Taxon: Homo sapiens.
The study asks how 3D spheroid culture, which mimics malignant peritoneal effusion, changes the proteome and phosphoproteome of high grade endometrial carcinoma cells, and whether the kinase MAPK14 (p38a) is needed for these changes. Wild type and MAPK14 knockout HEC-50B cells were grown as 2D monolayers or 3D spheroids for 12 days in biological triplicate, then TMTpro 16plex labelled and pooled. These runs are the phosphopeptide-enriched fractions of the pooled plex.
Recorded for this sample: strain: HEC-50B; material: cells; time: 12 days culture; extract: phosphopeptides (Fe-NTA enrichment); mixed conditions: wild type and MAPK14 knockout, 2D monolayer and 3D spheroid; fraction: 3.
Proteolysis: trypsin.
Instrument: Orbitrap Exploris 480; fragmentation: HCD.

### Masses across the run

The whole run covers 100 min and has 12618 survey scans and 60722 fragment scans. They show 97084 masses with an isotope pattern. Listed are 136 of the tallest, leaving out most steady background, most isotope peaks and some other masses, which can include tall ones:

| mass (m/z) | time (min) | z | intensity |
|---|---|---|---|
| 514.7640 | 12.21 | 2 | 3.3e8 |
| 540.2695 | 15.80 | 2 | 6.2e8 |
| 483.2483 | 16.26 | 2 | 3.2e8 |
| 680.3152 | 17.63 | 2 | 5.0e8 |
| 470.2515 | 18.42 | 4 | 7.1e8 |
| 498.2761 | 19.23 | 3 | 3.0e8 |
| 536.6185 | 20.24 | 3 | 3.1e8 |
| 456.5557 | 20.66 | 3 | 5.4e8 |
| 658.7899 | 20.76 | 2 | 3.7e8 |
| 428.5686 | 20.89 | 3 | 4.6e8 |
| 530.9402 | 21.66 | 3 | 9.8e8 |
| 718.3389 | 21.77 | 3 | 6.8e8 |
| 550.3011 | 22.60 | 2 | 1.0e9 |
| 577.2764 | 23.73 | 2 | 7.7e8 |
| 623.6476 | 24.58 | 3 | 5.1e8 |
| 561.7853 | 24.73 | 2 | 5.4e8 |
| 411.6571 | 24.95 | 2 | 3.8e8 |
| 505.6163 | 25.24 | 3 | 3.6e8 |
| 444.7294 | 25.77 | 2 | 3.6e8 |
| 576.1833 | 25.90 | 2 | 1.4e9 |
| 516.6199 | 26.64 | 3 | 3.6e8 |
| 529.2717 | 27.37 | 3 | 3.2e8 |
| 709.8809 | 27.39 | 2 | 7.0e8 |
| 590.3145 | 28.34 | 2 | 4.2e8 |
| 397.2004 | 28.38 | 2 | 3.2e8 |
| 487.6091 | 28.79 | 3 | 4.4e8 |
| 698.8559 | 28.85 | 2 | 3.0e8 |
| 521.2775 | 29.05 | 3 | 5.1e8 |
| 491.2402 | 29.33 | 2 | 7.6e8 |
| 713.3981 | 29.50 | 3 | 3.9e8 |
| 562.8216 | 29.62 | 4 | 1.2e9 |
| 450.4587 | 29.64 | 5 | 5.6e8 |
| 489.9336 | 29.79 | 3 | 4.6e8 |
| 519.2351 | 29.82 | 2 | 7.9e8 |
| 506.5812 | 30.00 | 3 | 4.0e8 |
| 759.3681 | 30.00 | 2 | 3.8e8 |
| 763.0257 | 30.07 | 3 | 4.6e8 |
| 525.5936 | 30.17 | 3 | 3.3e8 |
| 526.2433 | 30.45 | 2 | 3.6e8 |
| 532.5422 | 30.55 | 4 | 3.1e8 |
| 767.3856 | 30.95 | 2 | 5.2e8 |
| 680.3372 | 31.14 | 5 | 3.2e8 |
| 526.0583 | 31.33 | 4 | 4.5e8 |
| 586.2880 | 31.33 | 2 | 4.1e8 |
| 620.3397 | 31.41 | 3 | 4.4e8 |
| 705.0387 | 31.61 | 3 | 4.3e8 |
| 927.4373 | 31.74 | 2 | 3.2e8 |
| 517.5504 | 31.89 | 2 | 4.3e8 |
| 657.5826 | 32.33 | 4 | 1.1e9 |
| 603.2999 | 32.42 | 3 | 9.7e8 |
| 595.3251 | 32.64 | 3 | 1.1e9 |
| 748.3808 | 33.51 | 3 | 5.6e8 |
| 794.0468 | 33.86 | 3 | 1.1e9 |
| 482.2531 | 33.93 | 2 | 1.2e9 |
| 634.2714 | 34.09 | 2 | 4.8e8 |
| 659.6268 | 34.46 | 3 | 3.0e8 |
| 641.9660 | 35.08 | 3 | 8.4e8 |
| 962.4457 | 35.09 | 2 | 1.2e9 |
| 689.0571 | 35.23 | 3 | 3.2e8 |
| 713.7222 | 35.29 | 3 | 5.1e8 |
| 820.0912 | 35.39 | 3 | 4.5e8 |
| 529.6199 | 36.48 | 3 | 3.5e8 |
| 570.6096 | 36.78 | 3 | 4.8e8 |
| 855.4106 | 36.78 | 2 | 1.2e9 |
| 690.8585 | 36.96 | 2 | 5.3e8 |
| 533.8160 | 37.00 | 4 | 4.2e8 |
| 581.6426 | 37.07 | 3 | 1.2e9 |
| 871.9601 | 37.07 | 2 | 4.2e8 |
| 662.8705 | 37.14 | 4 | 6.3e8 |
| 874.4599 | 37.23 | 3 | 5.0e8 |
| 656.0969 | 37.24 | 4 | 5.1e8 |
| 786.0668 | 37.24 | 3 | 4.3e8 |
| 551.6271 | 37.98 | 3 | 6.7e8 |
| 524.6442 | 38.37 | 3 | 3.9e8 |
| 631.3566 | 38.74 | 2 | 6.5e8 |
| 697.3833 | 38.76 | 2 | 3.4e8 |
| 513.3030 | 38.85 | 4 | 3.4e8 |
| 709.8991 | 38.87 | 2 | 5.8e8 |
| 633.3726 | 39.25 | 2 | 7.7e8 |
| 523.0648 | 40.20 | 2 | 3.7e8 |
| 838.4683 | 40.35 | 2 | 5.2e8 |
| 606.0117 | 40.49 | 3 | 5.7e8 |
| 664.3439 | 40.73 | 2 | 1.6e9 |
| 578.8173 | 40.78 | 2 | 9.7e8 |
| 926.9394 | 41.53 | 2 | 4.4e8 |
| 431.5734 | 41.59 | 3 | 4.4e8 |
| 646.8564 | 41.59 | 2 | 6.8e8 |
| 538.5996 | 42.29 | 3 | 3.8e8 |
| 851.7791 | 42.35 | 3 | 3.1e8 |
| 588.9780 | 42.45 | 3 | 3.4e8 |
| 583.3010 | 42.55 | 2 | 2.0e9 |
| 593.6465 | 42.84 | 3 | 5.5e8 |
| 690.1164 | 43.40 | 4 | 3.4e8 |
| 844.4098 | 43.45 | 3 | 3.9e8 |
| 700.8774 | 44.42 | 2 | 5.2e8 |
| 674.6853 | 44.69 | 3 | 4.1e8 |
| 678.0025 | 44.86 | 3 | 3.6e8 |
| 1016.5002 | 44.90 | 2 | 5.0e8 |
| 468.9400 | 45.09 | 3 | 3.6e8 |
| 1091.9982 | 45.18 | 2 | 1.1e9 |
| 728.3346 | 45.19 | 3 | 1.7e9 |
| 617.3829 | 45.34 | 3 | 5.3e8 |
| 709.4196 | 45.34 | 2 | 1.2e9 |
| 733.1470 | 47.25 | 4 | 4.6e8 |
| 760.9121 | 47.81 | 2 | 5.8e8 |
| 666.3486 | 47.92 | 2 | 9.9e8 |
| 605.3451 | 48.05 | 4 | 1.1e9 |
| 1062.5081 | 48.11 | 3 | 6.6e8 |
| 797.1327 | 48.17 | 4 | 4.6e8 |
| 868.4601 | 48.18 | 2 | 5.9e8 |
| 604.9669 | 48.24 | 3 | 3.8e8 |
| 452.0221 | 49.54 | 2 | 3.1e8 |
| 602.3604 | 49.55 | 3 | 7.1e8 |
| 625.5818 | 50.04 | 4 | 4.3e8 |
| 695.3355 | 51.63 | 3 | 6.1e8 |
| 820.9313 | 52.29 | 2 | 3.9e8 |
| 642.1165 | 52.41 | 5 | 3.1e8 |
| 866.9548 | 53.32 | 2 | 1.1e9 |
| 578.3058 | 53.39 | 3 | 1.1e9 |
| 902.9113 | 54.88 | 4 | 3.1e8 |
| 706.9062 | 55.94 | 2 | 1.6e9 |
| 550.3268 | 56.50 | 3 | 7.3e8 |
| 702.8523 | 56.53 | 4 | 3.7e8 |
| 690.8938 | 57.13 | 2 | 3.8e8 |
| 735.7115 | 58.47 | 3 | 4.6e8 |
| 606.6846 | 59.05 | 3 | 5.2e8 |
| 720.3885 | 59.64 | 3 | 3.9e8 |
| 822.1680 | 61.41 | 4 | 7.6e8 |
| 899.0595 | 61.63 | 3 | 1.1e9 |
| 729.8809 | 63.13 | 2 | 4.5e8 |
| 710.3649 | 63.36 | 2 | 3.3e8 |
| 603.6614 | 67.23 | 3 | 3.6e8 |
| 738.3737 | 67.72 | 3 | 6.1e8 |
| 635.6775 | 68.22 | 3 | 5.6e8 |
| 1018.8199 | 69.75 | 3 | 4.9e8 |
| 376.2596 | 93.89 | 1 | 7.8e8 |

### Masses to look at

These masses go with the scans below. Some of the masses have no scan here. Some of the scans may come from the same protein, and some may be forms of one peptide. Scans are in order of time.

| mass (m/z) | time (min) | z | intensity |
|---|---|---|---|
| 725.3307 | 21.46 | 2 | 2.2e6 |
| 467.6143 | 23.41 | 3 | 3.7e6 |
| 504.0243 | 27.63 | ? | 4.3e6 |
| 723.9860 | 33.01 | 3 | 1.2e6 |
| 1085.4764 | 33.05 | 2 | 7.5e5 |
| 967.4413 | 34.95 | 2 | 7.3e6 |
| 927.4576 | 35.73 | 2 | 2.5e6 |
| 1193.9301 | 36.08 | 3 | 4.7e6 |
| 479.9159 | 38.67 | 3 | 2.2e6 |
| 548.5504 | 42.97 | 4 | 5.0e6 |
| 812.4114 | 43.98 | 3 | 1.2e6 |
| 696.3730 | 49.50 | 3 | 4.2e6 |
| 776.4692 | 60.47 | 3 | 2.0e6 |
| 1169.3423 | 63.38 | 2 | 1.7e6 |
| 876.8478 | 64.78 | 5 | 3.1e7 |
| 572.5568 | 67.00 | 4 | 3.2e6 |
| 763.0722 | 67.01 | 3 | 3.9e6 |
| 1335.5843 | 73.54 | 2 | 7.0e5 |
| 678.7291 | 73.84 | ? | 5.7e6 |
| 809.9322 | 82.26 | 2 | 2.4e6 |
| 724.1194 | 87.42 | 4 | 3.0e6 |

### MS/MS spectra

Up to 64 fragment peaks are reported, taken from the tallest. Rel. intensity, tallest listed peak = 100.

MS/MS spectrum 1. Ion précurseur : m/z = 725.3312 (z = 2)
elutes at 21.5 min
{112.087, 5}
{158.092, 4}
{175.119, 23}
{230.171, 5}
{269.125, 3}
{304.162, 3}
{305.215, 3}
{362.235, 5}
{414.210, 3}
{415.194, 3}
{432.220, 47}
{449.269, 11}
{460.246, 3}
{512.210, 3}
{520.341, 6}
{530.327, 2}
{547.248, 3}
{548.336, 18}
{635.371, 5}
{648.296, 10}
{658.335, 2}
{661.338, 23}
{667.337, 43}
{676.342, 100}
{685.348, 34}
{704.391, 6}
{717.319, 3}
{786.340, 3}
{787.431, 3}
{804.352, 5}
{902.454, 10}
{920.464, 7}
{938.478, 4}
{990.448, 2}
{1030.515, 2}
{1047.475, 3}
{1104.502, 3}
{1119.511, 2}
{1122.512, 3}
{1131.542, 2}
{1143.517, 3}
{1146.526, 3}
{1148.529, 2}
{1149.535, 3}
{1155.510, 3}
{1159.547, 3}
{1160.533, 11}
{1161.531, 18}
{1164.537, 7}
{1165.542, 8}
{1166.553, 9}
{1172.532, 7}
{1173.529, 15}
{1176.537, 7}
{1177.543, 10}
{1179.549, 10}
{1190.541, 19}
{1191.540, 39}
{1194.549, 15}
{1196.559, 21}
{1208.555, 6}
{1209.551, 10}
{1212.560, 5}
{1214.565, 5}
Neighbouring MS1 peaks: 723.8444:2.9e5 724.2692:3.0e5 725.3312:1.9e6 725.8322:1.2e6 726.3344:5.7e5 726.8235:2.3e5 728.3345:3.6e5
Marked peaks:
y1: 175.119
y2: 304.162
y3: 432.220
y4: 547.248
y5: 648.296
b1: 362.235
b2: 449.269
b3: 548.336
b4: 635.371
y1-NH3: 158.092
y3-H2O: 414.210
y3-NH3: 415.194
y6-H3PO4: 717.319
y7-H3PO4: 804.352
y9-H3PO4: 990.448
b3-H2O: 530.327
b5-H3PO4: 704.391
b7-H3PO4: 920.464
a3: 520.341
parent-H3PO4++: 676.342
imm. R-NH3: 112.087
cleaved tag: 305.215
Hits: {"[+304.2071]-GSVSS[+79.9663]TDQER": 0.98}
From: Probable E3 ubiquitin-protein ligase IRF2BPL (IRF2BPL, Q9H1B7)

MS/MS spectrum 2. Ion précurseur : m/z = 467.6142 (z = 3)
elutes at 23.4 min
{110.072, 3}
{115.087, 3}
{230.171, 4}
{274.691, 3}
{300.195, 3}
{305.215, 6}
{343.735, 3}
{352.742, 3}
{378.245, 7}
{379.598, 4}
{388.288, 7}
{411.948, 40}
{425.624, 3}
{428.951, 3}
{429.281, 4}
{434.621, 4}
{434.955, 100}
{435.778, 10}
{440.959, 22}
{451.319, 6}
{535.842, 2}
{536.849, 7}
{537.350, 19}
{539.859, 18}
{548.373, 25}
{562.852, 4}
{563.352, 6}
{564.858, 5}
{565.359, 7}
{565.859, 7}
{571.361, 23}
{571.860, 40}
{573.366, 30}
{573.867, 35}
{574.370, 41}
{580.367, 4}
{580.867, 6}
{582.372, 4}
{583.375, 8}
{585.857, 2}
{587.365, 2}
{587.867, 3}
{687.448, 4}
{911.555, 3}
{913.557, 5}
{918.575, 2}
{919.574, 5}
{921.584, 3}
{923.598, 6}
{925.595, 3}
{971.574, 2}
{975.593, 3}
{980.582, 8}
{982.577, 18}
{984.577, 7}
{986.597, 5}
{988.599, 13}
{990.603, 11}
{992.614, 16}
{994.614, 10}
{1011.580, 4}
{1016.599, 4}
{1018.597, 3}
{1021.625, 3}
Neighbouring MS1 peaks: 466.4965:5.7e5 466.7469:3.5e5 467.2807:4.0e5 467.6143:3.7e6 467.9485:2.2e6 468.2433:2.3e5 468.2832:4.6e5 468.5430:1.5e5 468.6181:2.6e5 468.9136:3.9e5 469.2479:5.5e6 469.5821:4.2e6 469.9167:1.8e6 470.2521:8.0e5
Marked peaks:
y1: 451.319
y2: 548.373
y2++: 274.691
y3++: 352.742
y7++: 565.859
y3-NH3: 687.448
cleaved tag: 305.215
Hits: {"[+42.0106]-MPALLERPK[+304.2071]": 0.90}
From: G protein pathway suppressor 2 (GPS2, Q13227)

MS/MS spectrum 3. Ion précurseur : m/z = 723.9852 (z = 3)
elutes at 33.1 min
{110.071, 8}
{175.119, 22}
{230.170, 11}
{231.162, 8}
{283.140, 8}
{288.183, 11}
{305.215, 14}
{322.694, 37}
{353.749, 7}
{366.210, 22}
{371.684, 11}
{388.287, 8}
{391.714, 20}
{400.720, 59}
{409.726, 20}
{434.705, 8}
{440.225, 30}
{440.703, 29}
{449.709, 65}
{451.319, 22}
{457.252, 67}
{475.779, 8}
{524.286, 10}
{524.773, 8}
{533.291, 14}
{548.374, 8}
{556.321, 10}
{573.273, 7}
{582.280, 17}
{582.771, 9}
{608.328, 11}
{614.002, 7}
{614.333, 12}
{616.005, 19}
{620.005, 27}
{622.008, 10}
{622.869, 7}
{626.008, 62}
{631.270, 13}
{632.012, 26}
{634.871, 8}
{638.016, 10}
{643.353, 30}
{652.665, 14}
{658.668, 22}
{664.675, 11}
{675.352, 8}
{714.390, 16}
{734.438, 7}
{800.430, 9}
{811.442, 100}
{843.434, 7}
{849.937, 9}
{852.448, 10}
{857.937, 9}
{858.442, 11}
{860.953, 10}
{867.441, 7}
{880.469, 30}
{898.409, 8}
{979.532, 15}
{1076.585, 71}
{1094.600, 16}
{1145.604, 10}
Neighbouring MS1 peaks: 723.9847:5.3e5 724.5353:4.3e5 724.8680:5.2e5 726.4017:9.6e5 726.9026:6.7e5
Marked peaks:
y1: 175.119
y4: 457.252
y5: 556.321
y6: 643.353
y7: 714.390
y8: 811.442
b1++: 231.162
b2++: 288.183
b3++: 371.684
y4-NH3: 440.225
y9-H3PO4: 880.469
y10-H3PO4: 979.532
y11-H3PO4: 1076.585
b3-H3PO4++: 322.694
b4-H3PO4++: 366.210
b5-H3PO4: 898.409
b5-H3PO4++: 449.709
b8-H3PO4++: 631.270
PGQ internal: 283.140
cleaved tag: 305.215
Hits: {"[+304.2071]-RNS[+79.9663]SS[+79.9663]PVS[+79.9663]PASVPGQR": 0.95}
From: Probable E3 ubiquitin-protein ligase IRF2BPL (IRF2BPL, Q9H1B7)

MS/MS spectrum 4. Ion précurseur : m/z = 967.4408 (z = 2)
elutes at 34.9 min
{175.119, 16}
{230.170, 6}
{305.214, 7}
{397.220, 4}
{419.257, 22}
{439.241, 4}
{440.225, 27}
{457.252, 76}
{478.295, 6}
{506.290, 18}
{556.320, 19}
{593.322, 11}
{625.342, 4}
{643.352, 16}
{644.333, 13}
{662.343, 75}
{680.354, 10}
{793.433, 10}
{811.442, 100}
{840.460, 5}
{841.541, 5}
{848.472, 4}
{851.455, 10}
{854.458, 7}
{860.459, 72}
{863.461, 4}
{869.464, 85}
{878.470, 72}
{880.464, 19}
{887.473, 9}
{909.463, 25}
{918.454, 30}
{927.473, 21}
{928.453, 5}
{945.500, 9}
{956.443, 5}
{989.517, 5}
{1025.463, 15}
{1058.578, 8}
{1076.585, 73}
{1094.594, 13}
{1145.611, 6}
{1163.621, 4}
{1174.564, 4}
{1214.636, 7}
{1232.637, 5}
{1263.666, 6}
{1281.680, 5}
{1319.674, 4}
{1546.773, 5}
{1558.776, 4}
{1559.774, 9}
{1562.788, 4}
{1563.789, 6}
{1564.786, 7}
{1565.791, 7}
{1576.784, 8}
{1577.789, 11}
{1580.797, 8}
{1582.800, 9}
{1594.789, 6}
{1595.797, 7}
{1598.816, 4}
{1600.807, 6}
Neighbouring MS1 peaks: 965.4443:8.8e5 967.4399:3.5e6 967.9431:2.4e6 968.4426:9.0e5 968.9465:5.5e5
Against scan 3, the neutral mass is about 236.07 Da lighter. The peaks in common include that scan's y1, y4, y5, y6 and y8.
Marked peaks:
y1: 175.119
y4: 457.252
y5: 556.320
y6: 643.352
y8: 811.442
y11: 1174.564
b1: 419.257
b2: 506.290
b3: 593.322
b6: 956.443
y4-H2O: 439.241
y4-NH3: 440.225
y6-H2O: 625.342
y8-H2O: 793.433
y8-H2O++: 397.220
y9-H3PO4: 880.464
y11-H3PO4: 1076.585
b4-H3PO4: 662.343
b7-H3PO4: 1025.463
a2: 478.295
parent-H3PO4++: 918.454
cleaved tag: 305.214
Hits: {"[+304.2071]-NSSS[+79.9663]PVS[+79.9663]PASVPGQR": 0.90, "[+304.2071]-NSS[+79.9663]SPVS[+79.9663]PASVPGQR": 0.05}
From: Probable E3 ubiquitin-protein ligase IRF2BPL (IRF2BPL, Q9H1B7)

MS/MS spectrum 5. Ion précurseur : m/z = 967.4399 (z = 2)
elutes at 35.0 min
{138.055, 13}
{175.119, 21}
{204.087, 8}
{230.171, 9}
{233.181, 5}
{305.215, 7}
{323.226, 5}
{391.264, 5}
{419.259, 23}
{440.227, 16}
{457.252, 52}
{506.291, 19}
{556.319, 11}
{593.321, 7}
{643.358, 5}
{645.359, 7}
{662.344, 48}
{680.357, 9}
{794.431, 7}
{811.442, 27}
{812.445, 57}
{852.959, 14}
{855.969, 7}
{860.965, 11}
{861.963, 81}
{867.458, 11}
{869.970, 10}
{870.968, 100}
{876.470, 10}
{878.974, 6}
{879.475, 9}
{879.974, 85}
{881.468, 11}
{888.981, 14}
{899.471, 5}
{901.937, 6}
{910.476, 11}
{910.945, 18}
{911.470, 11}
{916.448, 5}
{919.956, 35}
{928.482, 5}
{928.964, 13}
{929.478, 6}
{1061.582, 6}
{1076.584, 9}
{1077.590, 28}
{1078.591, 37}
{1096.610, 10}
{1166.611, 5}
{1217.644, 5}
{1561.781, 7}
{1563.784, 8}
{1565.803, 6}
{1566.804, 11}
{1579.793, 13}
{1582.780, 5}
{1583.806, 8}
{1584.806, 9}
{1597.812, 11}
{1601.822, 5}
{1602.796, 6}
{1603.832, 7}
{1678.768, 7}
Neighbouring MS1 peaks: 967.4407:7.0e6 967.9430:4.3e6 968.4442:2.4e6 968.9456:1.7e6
The same precursor as scan 4 and at about the same time. The peaks in common include that scan's b1, b2, b3, y1, y4, y5, y6 and y8.
Marked peaks:
y1: 175.119
y4: 457.252
y5: 556.319
y6: 643.358
y8: 811.442
b1: 419.259
b2: 506.291
b3: 593.321
y4-NH3: 440.227
y11-H3PO4: 1076.584
b4-H3PO4: 662.344
a1: 391.264
cleaved tag: 305.215
Hits: {"[+304.2071]-NSSS[+79.9663]PVS[+79.9663]PASVPGQR": 0.98}
From: Probable E3 ubiquitin-protein ligase IRF2BPL (IRF2BPL, Q9H1B7)

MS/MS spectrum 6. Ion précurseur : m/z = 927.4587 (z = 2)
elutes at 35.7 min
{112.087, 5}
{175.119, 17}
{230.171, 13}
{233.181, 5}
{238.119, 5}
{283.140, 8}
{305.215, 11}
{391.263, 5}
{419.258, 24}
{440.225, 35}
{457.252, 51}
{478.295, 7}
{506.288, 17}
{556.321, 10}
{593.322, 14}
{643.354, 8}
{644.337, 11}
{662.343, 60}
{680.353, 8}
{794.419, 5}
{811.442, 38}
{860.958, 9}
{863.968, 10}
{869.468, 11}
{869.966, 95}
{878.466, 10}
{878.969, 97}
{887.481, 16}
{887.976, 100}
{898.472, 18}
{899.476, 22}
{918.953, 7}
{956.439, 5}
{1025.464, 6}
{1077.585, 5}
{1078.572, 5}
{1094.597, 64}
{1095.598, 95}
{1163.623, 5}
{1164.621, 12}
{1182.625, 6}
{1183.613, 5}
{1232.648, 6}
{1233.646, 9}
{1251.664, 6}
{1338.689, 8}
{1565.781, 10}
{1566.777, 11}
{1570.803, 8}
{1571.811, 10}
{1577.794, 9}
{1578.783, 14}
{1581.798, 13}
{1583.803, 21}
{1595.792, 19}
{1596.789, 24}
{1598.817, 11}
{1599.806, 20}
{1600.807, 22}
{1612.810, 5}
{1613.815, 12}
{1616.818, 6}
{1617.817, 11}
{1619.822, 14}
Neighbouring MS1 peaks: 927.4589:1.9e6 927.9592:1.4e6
Relative to scan 5, the neutral mass is about 79.96 Da lighter. Recurring here: that scan's b1, b2, b3, y1, y4, y5, y6 and y8.
Marked peaks:
y1: 175.119
y4: 457.252
y5: 556.321
y6: 643.354
y8: 811.442
y9: 898.472
y11: 1094.597
b1: 419.258
b2: 506.288
b3: 593.322
b6: 956.439
y4-NH3: 440.225
y8-NH3: 794.419
y12-H3PO4: 1163.623
b4-H3PO4: 662.343
b7-H2O: 1025.464
a1: 391.263
a2: 478.295
parent-H3PO4++: 878.466
parent-NH3++: 918.953
PGQ internal: 283.140
imm. R-NH3: 112.087
cleaved tag: 305.215
Hits: {"[+304.2071]-NSSS[+79.9663]PVSPASVPGQR": 0.99}
From: Probable E3 ubiquitin-protein ligase IRF2BPL (IRF2BPL, Q9H1B7)

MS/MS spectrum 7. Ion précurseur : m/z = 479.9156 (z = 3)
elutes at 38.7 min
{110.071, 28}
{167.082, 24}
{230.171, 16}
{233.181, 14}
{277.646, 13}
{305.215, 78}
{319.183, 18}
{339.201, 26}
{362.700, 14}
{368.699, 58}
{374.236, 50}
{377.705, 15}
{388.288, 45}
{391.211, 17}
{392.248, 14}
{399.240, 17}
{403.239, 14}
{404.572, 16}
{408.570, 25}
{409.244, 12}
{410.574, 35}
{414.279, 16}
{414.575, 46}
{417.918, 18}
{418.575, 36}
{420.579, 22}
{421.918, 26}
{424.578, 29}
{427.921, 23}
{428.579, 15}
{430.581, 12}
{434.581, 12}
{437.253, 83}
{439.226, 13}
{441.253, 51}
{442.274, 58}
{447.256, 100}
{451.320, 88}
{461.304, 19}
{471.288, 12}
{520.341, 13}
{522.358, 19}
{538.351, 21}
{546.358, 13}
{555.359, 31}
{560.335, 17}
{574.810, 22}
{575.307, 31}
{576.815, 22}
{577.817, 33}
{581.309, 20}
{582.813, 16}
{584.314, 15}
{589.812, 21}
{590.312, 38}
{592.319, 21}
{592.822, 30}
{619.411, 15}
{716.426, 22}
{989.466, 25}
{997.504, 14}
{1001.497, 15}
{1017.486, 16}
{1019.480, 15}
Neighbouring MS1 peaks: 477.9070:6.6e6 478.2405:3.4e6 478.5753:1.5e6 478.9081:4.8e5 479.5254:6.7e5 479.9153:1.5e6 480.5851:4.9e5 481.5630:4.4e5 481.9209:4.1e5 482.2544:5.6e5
Marked peaks:
b1: 442.274
b2: 555.359
a1: 414.279
imm. H: 110.071
cleaved tag: 305.215
Hits: {"[+304.2071]-HIM[+15.9949]M[+15.9949]ERER": 0.80, "other": 0.20}
From: G protein pathway suppressor 2 (GPS2, Q13227), if the peptide is right

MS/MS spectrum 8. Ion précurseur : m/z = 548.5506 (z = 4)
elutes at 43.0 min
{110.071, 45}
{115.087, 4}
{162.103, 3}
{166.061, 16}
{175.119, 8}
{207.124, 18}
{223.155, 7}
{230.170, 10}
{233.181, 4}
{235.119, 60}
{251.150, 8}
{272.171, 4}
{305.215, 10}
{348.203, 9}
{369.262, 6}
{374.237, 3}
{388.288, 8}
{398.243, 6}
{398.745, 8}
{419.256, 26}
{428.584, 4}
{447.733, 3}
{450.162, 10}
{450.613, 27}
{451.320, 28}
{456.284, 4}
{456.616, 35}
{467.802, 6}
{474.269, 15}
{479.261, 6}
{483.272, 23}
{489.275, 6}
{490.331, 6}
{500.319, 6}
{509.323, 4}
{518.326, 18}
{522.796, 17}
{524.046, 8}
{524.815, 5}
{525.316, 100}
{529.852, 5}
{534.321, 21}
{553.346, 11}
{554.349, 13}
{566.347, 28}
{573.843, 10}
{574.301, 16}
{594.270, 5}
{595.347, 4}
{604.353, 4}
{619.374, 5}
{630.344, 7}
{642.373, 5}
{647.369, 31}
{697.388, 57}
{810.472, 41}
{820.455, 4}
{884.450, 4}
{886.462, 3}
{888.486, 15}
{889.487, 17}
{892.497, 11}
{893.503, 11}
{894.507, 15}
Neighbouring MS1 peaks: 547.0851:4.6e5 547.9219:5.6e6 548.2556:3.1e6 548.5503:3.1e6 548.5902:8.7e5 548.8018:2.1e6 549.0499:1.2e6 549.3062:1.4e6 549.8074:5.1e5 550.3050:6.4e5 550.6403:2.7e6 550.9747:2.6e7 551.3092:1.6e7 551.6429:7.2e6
Marked peaks:
y1: 451.320
y2: 566.347
y3: 697.388
y4: 810.472
y5++: 474.269
y6++: 522.796
b1++: 369.262
b4++: 574.301
b3-H3PO4++: 467.802
b4-H3PO4++: 525.316
b5-H3PO4++: 573.843
b6-H3PO4++: 642.373
PH-CO internal: 207.124
HL-CO internal: 223.155
PH internal: 235.119
HL internal: 251.150
PHL internal: 348.203
PHLMD internal: 594.270
imm. H: 110.071
cleaved tag: 305.215
Hits: {"[+304.2071]-K[+304.2071]QS[+79.9663]DPHLMDK[+304.2071]": 0.99}
From: Electroneutral sodium bicarbonate exchanger 1 (SLC4A8, Q2Y0W8)

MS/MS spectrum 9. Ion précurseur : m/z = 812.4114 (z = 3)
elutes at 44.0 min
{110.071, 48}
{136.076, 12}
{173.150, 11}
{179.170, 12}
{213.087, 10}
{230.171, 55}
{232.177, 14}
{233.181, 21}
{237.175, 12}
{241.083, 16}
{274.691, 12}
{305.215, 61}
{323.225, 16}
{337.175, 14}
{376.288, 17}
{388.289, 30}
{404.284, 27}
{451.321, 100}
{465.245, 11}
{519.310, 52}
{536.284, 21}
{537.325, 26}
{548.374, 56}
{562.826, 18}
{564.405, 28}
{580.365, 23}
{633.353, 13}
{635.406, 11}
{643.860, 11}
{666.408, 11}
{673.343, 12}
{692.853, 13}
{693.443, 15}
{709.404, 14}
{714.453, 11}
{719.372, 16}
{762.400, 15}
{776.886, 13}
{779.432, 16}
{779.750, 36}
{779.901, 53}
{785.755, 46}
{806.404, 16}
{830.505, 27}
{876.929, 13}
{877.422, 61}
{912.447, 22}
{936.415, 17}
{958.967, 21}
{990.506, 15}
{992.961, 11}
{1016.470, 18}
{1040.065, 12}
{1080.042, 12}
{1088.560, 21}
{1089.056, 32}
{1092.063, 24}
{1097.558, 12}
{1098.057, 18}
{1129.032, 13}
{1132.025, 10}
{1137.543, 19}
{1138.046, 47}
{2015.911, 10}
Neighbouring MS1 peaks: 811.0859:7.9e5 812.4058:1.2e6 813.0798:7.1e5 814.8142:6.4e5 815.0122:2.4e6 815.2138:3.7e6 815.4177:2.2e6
Marked peaks:
y1: 451.321
y2: 564.405
y3: 693.443
y4: 830.505
y6++: 537.325
y9++: 779.901
y12++: 958.967
y13++: 1016.470
b1: 404.284
b2: 519.310
b3: 633.353
b4: 762.400
b5: 877.422
b6: 990.506
b12++: 936.415
b13++: 992.961
a1: 376.288
parent-H3PO4+++: 779.750
parent-H2O+++: 806.404
imm. H: 110.071
imm. Y: 136.076
cleaved tag: 305.215
Hits: {"[+304.2071]-VDNEDIY[+79.9663]ESRHEIK[+304.2071]": 0.95}
From: Tyrosine-protein kinase FRK (FRK, P42685)

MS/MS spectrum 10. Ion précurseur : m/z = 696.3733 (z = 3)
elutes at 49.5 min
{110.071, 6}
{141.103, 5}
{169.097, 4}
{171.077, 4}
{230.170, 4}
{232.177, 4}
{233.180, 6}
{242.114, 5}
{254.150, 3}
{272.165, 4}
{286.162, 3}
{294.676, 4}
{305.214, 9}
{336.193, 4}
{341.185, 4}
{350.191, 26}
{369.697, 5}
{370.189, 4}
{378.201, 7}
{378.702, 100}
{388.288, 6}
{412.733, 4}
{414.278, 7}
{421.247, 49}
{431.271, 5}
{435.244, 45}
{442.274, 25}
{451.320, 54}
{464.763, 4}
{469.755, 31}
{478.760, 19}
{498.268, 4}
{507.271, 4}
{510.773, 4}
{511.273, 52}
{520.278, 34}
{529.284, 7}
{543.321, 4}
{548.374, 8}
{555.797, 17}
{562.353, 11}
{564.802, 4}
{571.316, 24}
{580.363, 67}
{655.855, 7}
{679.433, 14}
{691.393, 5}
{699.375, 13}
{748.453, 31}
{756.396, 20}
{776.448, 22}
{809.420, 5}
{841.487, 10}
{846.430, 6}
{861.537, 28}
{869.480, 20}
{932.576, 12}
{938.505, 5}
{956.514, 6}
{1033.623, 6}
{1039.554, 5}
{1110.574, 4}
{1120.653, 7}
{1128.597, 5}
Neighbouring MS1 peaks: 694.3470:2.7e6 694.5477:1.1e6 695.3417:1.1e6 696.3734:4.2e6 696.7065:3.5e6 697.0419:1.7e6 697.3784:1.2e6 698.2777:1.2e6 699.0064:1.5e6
Marked peaks:
y1: 451.320
y2: 580.363
y3: 679.433
y4: 846.430
b1: 442.274
b2: 571.316
b2++: 286.162
b3: 699.375
b3++: 350.191
b4: 756.396
b4++: 378.702
b5: 869.480
b5++: 435.244
b6: 956.514
b6++: 478.760
b7++: 529.284
b8: 1128.597
b8++: 564.802
y2-H2O: 562.353
y4-H3PO4: 748.453
y5-H3PO4: 861.537
y5-H3PO4++: 431.271
y6-H3PO4: 932.576
y6-NH3++: 507.271
y7-H3PO4: 1033.623
y8-H3PO4: 1120.653
b3-H2O++: 341.185
b4-H2O++: 369.697
b4-NH3++: 370.189
b6-H2O: 938.505
b6-H2O++: 469.755
b7-H2O: 1039.554
b7-H2O++: 520.278
b8-H2O++: 555.797
b10-H3PO4++: 655.855
a1: 414.278
a2: 543.321
a5: 841.487
imm. H: 110.071
cleaved tag: 305.214
Hits: {"[+304.2071]-HEQGLSTALS[+79.9663]VEK[+304.2071]": 0.99}
From: Splicing factor 45 (RBM17, Q96I25)

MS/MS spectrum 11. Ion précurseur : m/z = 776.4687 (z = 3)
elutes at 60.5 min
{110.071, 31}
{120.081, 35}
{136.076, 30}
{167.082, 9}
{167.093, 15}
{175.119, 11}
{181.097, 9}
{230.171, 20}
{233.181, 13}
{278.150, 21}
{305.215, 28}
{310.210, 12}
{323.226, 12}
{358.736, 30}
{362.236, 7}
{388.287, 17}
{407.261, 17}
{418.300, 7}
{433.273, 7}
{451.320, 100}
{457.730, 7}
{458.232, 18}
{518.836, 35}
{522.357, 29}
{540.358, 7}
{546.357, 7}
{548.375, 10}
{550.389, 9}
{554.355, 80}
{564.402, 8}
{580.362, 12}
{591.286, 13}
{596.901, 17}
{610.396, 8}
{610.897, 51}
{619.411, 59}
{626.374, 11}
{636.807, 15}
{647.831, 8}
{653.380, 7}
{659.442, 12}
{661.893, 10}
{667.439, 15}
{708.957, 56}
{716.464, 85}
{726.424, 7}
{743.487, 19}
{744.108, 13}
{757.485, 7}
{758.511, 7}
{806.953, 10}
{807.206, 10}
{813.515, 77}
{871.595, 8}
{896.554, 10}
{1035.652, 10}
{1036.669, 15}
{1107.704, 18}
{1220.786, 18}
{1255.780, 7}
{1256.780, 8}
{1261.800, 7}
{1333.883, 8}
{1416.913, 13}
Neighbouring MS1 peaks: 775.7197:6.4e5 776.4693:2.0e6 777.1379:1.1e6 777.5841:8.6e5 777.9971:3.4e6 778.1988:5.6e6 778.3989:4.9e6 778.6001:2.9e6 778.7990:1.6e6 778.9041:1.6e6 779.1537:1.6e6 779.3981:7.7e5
Marked peaks:
y1: 451.320
y2: 522.357
y3: 619.411
y3++: 310.210
y4: 716.464
y4++: 358.736
y5: 813.515
y5++: 407.261
b1: 362.236
b4: 1036.669
b4++: 518.836
b5: 1107.704
b5++: 554.355
b6: 1220.786
b6++: 610.897
b7: 1333.883
b7++: 667.439
y6-H3PO4: 896.554
b8-H3PO4: 1416.913
b8-H3PO4++: 708.957
b9-H3PO4++: 757.485
cleaved tag: 305.215
Hits: {"[+304.2071]-GK[+304.2071]LEAIIT[+79.9663]PPPAK[+304.2071]": 0.99}
From: Core histone macro-H2A.1 (MACROH2A1, O75367)

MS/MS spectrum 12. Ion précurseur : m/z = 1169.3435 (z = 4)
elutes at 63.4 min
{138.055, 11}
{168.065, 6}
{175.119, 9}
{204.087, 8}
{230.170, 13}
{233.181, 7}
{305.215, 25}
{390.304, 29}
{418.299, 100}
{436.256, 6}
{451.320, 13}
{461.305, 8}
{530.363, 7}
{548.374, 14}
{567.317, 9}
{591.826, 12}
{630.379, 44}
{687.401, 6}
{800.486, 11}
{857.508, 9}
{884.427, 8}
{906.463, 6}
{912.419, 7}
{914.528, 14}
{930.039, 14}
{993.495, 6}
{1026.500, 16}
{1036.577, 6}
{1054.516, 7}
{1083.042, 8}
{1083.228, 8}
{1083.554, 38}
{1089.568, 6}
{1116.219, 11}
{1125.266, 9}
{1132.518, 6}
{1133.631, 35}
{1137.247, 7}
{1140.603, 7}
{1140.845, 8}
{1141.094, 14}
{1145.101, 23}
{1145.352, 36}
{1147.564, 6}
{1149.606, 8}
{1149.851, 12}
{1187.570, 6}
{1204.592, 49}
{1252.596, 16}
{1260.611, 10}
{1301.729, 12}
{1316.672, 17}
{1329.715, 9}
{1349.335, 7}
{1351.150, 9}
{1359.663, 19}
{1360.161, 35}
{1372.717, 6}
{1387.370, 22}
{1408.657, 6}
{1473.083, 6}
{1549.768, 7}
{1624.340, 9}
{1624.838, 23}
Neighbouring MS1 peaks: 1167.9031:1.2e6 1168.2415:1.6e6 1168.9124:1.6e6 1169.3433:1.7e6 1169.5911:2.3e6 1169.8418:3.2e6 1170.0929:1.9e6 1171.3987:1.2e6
Marked peaks:
y1: 175.119
y10: 906.463
y11: 993.495
y13: 1204.592
y27++: 1408.657
b1: 418.299
b3: 630.379
b4: 687.401
b5: 800.486
b6: 857.508
b7: 914.528
b11: 1329.715
b13++: 930.039
y13-NH3: 1187.570
y22-H3PO4++: 1083.042
y23-H3PO4++: 1147.564
y25-H3PO4++: 1260.611
y27-H3PO4++: 1359.663
y29-H3PO4++: 1624.340
b17-NH3++: 1133.631
a1: 390.304
PK[+304.2071] internal: 530.363
cleaved tag: 305.215
y27-H3PO4++ M+1: 1360.161
y29-H3PO4++ M+1: 1624.838
Hits: {"[+304.2071]-LPN[+0.9840]GLGGPNGFPK[+304.2071]PTPEEGPPELNRQS[+79.9663]PNSSSAAASVASR": 0.90}
From: Probable E3 ubiquitin-protein ligase IRF2BPL (IRF2BPL, Q9H1B7)

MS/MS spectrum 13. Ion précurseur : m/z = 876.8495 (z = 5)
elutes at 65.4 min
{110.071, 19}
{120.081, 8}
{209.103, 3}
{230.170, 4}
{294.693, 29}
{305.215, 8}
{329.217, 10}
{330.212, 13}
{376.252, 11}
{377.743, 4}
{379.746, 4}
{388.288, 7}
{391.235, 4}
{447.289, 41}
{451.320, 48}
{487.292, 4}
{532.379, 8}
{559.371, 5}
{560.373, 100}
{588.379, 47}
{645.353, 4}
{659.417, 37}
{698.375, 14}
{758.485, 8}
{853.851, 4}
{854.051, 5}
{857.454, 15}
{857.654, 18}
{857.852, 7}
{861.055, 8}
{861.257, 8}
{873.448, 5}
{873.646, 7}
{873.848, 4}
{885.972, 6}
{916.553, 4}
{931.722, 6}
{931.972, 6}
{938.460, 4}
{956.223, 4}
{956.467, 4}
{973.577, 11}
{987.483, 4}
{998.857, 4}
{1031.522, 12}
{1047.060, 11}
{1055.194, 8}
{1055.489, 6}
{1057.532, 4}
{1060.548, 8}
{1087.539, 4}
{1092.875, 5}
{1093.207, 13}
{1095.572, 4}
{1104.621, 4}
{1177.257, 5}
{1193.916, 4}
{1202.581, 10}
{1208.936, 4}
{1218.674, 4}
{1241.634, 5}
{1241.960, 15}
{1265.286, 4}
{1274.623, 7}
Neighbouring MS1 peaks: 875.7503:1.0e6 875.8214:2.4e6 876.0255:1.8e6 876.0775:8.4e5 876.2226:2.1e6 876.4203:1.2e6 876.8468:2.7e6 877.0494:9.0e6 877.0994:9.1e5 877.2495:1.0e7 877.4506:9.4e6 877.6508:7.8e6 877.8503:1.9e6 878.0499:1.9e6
Marked peaks:
y1: 451.320
y2: 588.379
y2++: 294.693
y3: 659.417
y3++: 330.212
y4: 758.485
y4++: 379.746
y6: 916.553
y7: 973.577
y7++: 487.292
y8: 1104.621
y10++: 645.353
y19++: 1095.572
b1: 376.252
b2: 447.289
b3: 560.373
b13++: 885.972
b27+++: 1092.875
b16-NH3++: 1087.539
a3: 532.379
parent-NH3^5: 873.448
AH internal: 209.103
PPPV internal: 391.235
imm. H: 110.071
imm. F: 120.081
cleaved tag: 305.215
parent-NH3^5 M+1: 873.646
parent-NH3^5 M+2: 873.848
b27+++ M+1: 1093.207
Hits: {"[+304.2071]-AAIPPPVYEEQDRPRS[+79.9663]PTGPSNSFLANMGGTVAHK[+304.2071]": 0.75, "[+304.2071]-AAIPPPVYEEQDRPRSPTGPSNS[+79.9663]FLANMGGTVAHK[+304.2071]": 0.05, "[+304.2071]-AAIPPPVYEEQDRPRSPTGPS[+79.9663]NSFLANMGGTVAHK[+304.2071]": 0.05, "other": 0.15}
From: Splicing factor 45 (RBM17, Q96I25)

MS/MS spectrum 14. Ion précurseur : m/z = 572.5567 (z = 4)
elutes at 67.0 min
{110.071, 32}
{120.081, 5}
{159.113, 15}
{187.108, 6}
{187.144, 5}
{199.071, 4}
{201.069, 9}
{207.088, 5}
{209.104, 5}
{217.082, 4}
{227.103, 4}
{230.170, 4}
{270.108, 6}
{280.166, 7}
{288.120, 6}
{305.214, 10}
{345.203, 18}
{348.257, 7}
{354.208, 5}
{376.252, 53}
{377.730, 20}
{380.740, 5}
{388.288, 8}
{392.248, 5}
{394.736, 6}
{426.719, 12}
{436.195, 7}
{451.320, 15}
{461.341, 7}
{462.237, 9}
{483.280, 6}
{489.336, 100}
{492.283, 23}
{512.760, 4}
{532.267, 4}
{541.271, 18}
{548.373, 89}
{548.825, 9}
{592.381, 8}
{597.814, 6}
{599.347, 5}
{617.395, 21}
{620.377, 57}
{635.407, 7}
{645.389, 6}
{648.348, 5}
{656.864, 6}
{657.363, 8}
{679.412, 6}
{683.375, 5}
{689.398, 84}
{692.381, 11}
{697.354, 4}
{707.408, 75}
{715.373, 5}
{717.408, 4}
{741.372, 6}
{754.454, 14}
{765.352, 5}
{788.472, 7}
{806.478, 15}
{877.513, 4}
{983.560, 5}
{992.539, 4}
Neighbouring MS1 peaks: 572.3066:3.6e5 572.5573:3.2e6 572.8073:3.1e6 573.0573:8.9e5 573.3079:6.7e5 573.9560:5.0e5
Marked peaks:
y1: 451.320
y2: 548.373
y3: 715.373
y4++: 426.719
y5++: 462.237
y6++: 512.760
y7++: 541.271
y8++: 597.814
y11++: 741.372
b1: 376.252
b2: 489.336
b3: 620.377
b4: 707.408
b5: 806.478
b6: 877.513
b7: 992.539
y3-H3PO4: 617.395
y3-H2O: 697.354
y4-H3PO4: 754.454
y4-H3PO4++: 377.730
y7-H3PO4: 983.560
y7-H3PO4++: 492.283
y7-H2O++: 532.267
y8-H3PO4++: 548.825
y9-H3PO4++: 599.347
y10-H3PO4++: 656.864
y11-H3PO4++: 692.381
b4-H2O: 689.398
b5-H2O: 788.472
a1: 348.257
a2: 461.341
a3: 592.381
a4: 679.412
SV-CO internal: 159.113
SV internal: 187.108
DT-H2O internal: 199.071
AH internal: 209.104
DT internal: 217.082
ADT-H2O internal: 270.108
ADT internal: 288.120
imm. H: 110.071
cleaved tag: 305.214
y10-H3PO4++ M+1: 657.363
Hits: {"[+304.2071]-ALMSVADTLGTAHS[+79.9663]PK[+304.2071]": 0.99}
From: Probable E3 ubiquitin-protein ligase IRF2BPL (IRF2BPL, Q9H1B7)

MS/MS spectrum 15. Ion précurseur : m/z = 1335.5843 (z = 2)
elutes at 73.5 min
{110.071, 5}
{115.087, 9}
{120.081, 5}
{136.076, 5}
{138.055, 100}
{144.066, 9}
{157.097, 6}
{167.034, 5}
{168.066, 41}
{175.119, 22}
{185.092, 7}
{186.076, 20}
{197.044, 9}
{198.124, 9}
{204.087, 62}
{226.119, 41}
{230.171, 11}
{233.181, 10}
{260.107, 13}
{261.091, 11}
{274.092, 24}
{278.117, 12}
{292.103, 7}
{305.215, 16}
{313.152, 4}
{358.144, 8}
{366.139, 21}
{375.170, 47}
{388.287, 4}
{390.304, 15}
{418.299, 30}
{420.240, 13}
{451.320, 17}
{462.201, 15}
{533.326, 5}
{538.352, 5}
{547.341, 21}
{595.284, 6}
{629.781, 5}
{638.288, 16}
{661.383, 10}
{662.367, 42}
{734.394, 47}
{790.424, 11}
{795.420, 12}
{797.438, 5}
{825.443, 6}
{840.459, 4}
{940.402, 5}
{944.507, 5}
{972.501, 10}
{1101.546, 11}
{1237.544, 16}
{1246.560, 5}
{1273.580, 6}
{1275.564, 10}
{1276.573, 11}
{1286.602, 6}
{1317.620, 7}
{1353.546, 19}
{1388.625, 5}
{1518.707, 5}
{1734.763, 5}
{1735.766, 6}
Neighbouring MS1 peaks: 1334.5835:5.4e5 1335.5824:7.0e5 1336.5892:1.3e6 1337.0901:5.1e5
Marked peaks:
y1: 175.119
y6: 734.394
y11: 1353.546
b1: 418.299
b2: 547.341
b3: 662.367
b5: 972.501
b6: 1101.546
b8: 1317.620
a1: 390.304
a5: 944.507
parent-H3PO4++: 1286.602
imm. F: 120.081
imm. Y: 136.076
cleaved tag: 305.215
Hits: {"[+304.2071]-LEDYFETDSSY[+79.9663]SDANNFIR": 0.50, "[+304.2071]-LEDYFETDS[+79.9663]SYSDANNFIR": 0.20, "[+304.2071]-LEDYFETDSS[+79.9663]YSDANNFIR": 0.10, "[+304.2071]-LEDYFETDSSYS[+79.9663]DANNFIR": 0.10}
From: Tyrosine-protein kinase FRK (FRK, P42685)

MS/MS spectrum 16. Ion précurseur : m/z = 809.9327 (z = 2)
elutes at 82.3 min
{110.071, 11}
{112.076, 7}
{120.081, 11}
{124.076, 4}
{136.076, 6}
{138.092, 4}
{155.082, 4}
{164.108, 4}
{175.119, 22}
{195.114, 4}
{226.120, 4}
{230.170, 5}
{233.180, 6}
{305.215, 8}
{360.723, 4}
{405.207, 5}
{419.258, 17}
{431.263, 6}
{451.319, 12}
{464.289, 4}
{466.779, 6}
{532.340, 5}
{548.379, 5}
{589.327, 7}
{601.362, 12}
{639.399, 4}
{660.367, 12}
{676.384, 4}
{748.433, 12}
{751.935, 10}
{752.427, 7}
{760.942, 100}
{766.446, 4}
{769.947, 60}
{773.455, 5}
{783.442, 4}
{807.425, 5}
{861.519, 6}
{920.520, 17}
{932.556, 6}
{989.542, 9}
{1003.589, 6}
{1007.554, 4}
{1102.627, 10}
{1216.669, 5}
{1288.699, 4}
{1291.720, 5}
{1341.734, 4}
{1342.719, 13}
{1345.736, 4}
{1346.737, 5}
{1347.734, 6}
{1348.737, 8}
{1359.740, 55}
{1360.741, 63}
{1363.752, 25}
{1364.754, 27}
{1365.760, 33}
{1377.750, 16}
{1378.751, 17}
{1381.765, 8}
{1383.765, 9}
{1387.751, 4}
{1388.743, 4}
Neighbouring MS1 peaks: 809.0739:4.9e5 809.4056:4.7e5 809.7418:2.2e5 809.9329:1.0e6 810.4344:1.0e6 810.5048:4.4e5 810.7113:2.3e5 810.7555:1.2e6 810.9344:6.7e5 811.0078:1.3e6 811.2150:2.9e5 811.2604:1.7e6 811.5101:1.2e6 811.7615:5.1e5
Marked peaks:
y1: 175.119
y3: 405.207
y5: 589.327
y6: 660.367
y7: 773.455
y8: 920.520
b1: 419.258
b2: 532.340
y9-H3PO4: 989.542
y10-H3PO4: 1102.627
b3-H3PO4: 601.362
b4-H3PO4: 748.433
b5-H3PO4: 861.519
b6-H3PO4: 932.556
b7-H3PO4: 1003.589
parent-H3PO4++: 760.942
imm. F: 120.081
cleaved tag: 305.215
Hits: {"[+304.2071]-NLS[+79.9663]FIAALTER": 0.99}
From: Protein phosphatase 1 regulatory subunit 3E (PPP1R3E, Q9H7J1)

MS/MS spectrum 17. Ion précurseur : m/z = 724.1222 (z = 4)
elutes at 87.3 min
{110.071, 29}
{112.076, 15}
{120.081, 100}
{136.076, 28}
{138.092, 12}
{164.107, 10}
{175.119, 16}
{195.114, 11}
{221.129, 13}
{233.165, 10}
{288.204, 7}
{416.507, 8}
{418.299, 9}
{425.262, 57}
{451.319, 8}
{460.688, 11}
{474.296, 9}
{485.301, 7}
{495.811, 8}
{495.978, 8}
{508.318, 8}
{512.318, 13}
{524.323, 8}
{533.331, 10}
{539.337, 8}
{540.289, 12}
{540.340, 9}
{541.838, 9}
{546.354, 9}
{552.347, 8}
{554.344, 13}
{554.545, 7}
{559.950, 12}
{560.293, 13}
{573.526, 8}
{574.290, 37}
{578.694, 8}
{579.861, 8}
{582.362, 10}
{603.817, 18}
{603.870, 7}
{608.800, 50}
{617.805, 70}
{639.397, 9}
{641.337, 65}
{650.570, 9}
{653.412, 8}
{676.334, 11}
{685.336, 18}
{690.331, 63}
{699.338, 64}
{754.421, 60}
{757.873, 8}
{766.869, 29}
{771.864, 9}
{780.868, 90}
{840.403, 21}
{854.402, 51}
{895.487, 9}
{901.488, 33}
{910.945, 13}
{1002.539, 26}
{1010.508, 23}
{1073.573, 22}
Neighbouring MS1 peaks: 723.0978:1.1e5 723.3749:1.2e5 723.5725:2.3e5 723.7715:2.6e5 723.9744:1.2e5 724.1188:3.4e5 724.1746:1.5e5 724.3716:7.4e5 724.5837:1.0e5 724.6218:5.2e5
Marked peaks:
y1: 175.119
y2: 288.204
y3: 425.262
y4: 540.289
y5: 641.337
y6: 754.421
y7: 901.488
y8: 1002.539
y9: 1073.573
b1: 418.299
b2: 546.354
b5: 895.487
b6: 1010.508
b7++: 574.290
b8++: 617.805
b9++: 699.338
b10++: 780.868
b11++: 854.402
b12++: 910.945
b8-H2O++: 608.800
b9-H2O++: 690.331
b10-H2O++: 771.864
imm. H: 110.071
imm. F: 120.081
imm. Y: 136.076
Hits: {"[+304.2071]-LQEGYDHSYYFIATFITDHIR": 0.90}
From: S-formylglutathione hydrolase (ESD, P10768)

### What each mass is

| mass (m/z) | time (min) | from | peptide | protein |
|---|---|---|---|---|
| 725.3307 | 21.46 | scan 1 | [+304.2071]-GSVSS[+79.9663]TDQER | IRF2BPL |
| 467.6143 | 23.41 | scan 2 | [+42.0106]-MPALLERPK[+304.2071] | GPS2 |
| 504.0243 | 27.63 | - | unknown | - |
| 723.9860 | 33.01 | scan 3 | [+304.2071]-RNS[+79.9663]SS[+79.9663]PVS[+79.9663]PASVPGQR | IRF2BPL |
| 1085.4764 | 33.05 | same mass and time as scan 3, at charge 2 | [+304.2071]-RNS[+79.9663]SS[+79.9663]PVS[+79.9663]PASVPGQR | IRF2BPL |
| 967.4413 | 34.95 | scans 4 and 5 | [+304.2071]-NSSS[+79.9663]PVS[+79.9663]PASVPGQR | IRF2BPL |
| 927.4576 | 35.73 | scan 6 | [+304.2071]-NSSS[+79.9663]PVSPASVPGQR | IRF2BPL |
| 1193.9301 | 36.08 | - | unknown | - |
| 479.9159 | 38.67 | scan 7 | [+304.2071]-HIM[+15.9949]M[+15.9949]ERER (uncertain) | GPS2, if the peptide is right |
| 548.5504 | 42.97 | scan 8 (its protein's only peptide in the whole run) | [+304.2071]-K[+304.2071]QS[+79.9663]DPHLMDK[+304.2071] | SLC4A8 (rests on one peptide) |
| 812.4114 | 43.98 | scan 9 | [+304.2071]-VDNEDIY[+79.9663]ESRHEIK[+304.2071] | FRK |
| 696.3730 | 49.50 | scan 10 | [+304.2071]-HEQGLSTALS[+79.9663]VEK[+304.2071] | RBM17 |
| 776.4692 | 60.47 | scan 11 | [+304.2071]-GK[+304.2071]LEAIIT[+79.9663]PPPAK[+304.2071] | MACROH2A1 |
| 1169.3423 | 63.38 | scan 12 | [+304.2071]-LPN[+0.9840]GLGGPNGFPK[+304.2071]PTPEEGPPELNRQS[+79.9663]PNSSSAAASVASR | IRF2BPL |
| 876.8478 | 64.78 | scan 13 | [+304.2071]-AAIPPPVYEEQDRPRS[+79.9663]PTGPSNSFLANMGGTVAHK[+304.2071] (site uncertain) | RBM17 |
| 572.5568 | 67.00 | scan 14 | [+304.2071]-ALMSVADTLGTAHS[+79.9663]PK[+304.2071] | IRF2BPL |
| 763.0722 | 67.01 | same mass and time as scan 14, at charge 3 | [+304.2071]-ALMSVADTLGTAHS[+79.9663]PK[+304.2071] | IRF2BPL |
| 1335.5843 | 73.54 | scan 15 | [+304.2071]-LEDYFETDSSY[+79.9663]SDANNFIR (site uncertain) | FRK |
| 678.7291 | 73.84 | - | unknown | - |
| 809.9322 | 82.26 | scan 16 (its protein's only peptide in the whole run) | [+304.2071]-NLS[+79.9663]FIAALTER | PPP1R3E (rests on one peptide) |
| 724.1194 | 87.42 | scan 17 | [+304.2071]-LQEGYDHSYYFIATFITDHIR | ESD |

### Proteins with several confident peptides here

- Scans 1, 3, 4, 5, 6, 12 and 14: 5 peptides of Probable E3 ubiquitin-protein ligase IRF2BPL (IRF2BPL, Q9H1B7). These scans cover residues 189-228, 333-342, 626-641 and 655-670 of its 796 residues.
- Scans 9 and 15: 2 peptides of Tyrosine-protein kinase FRK (FRK, P42685). These scans cover residues 381-394 and 487-505 of its 505 residues.
- Scans 10 and 13: 2 peptides of Splicing factor 45 (RBM17, Q96I25). These scans cover residues 207-241 and 257-269 of its 401 residues.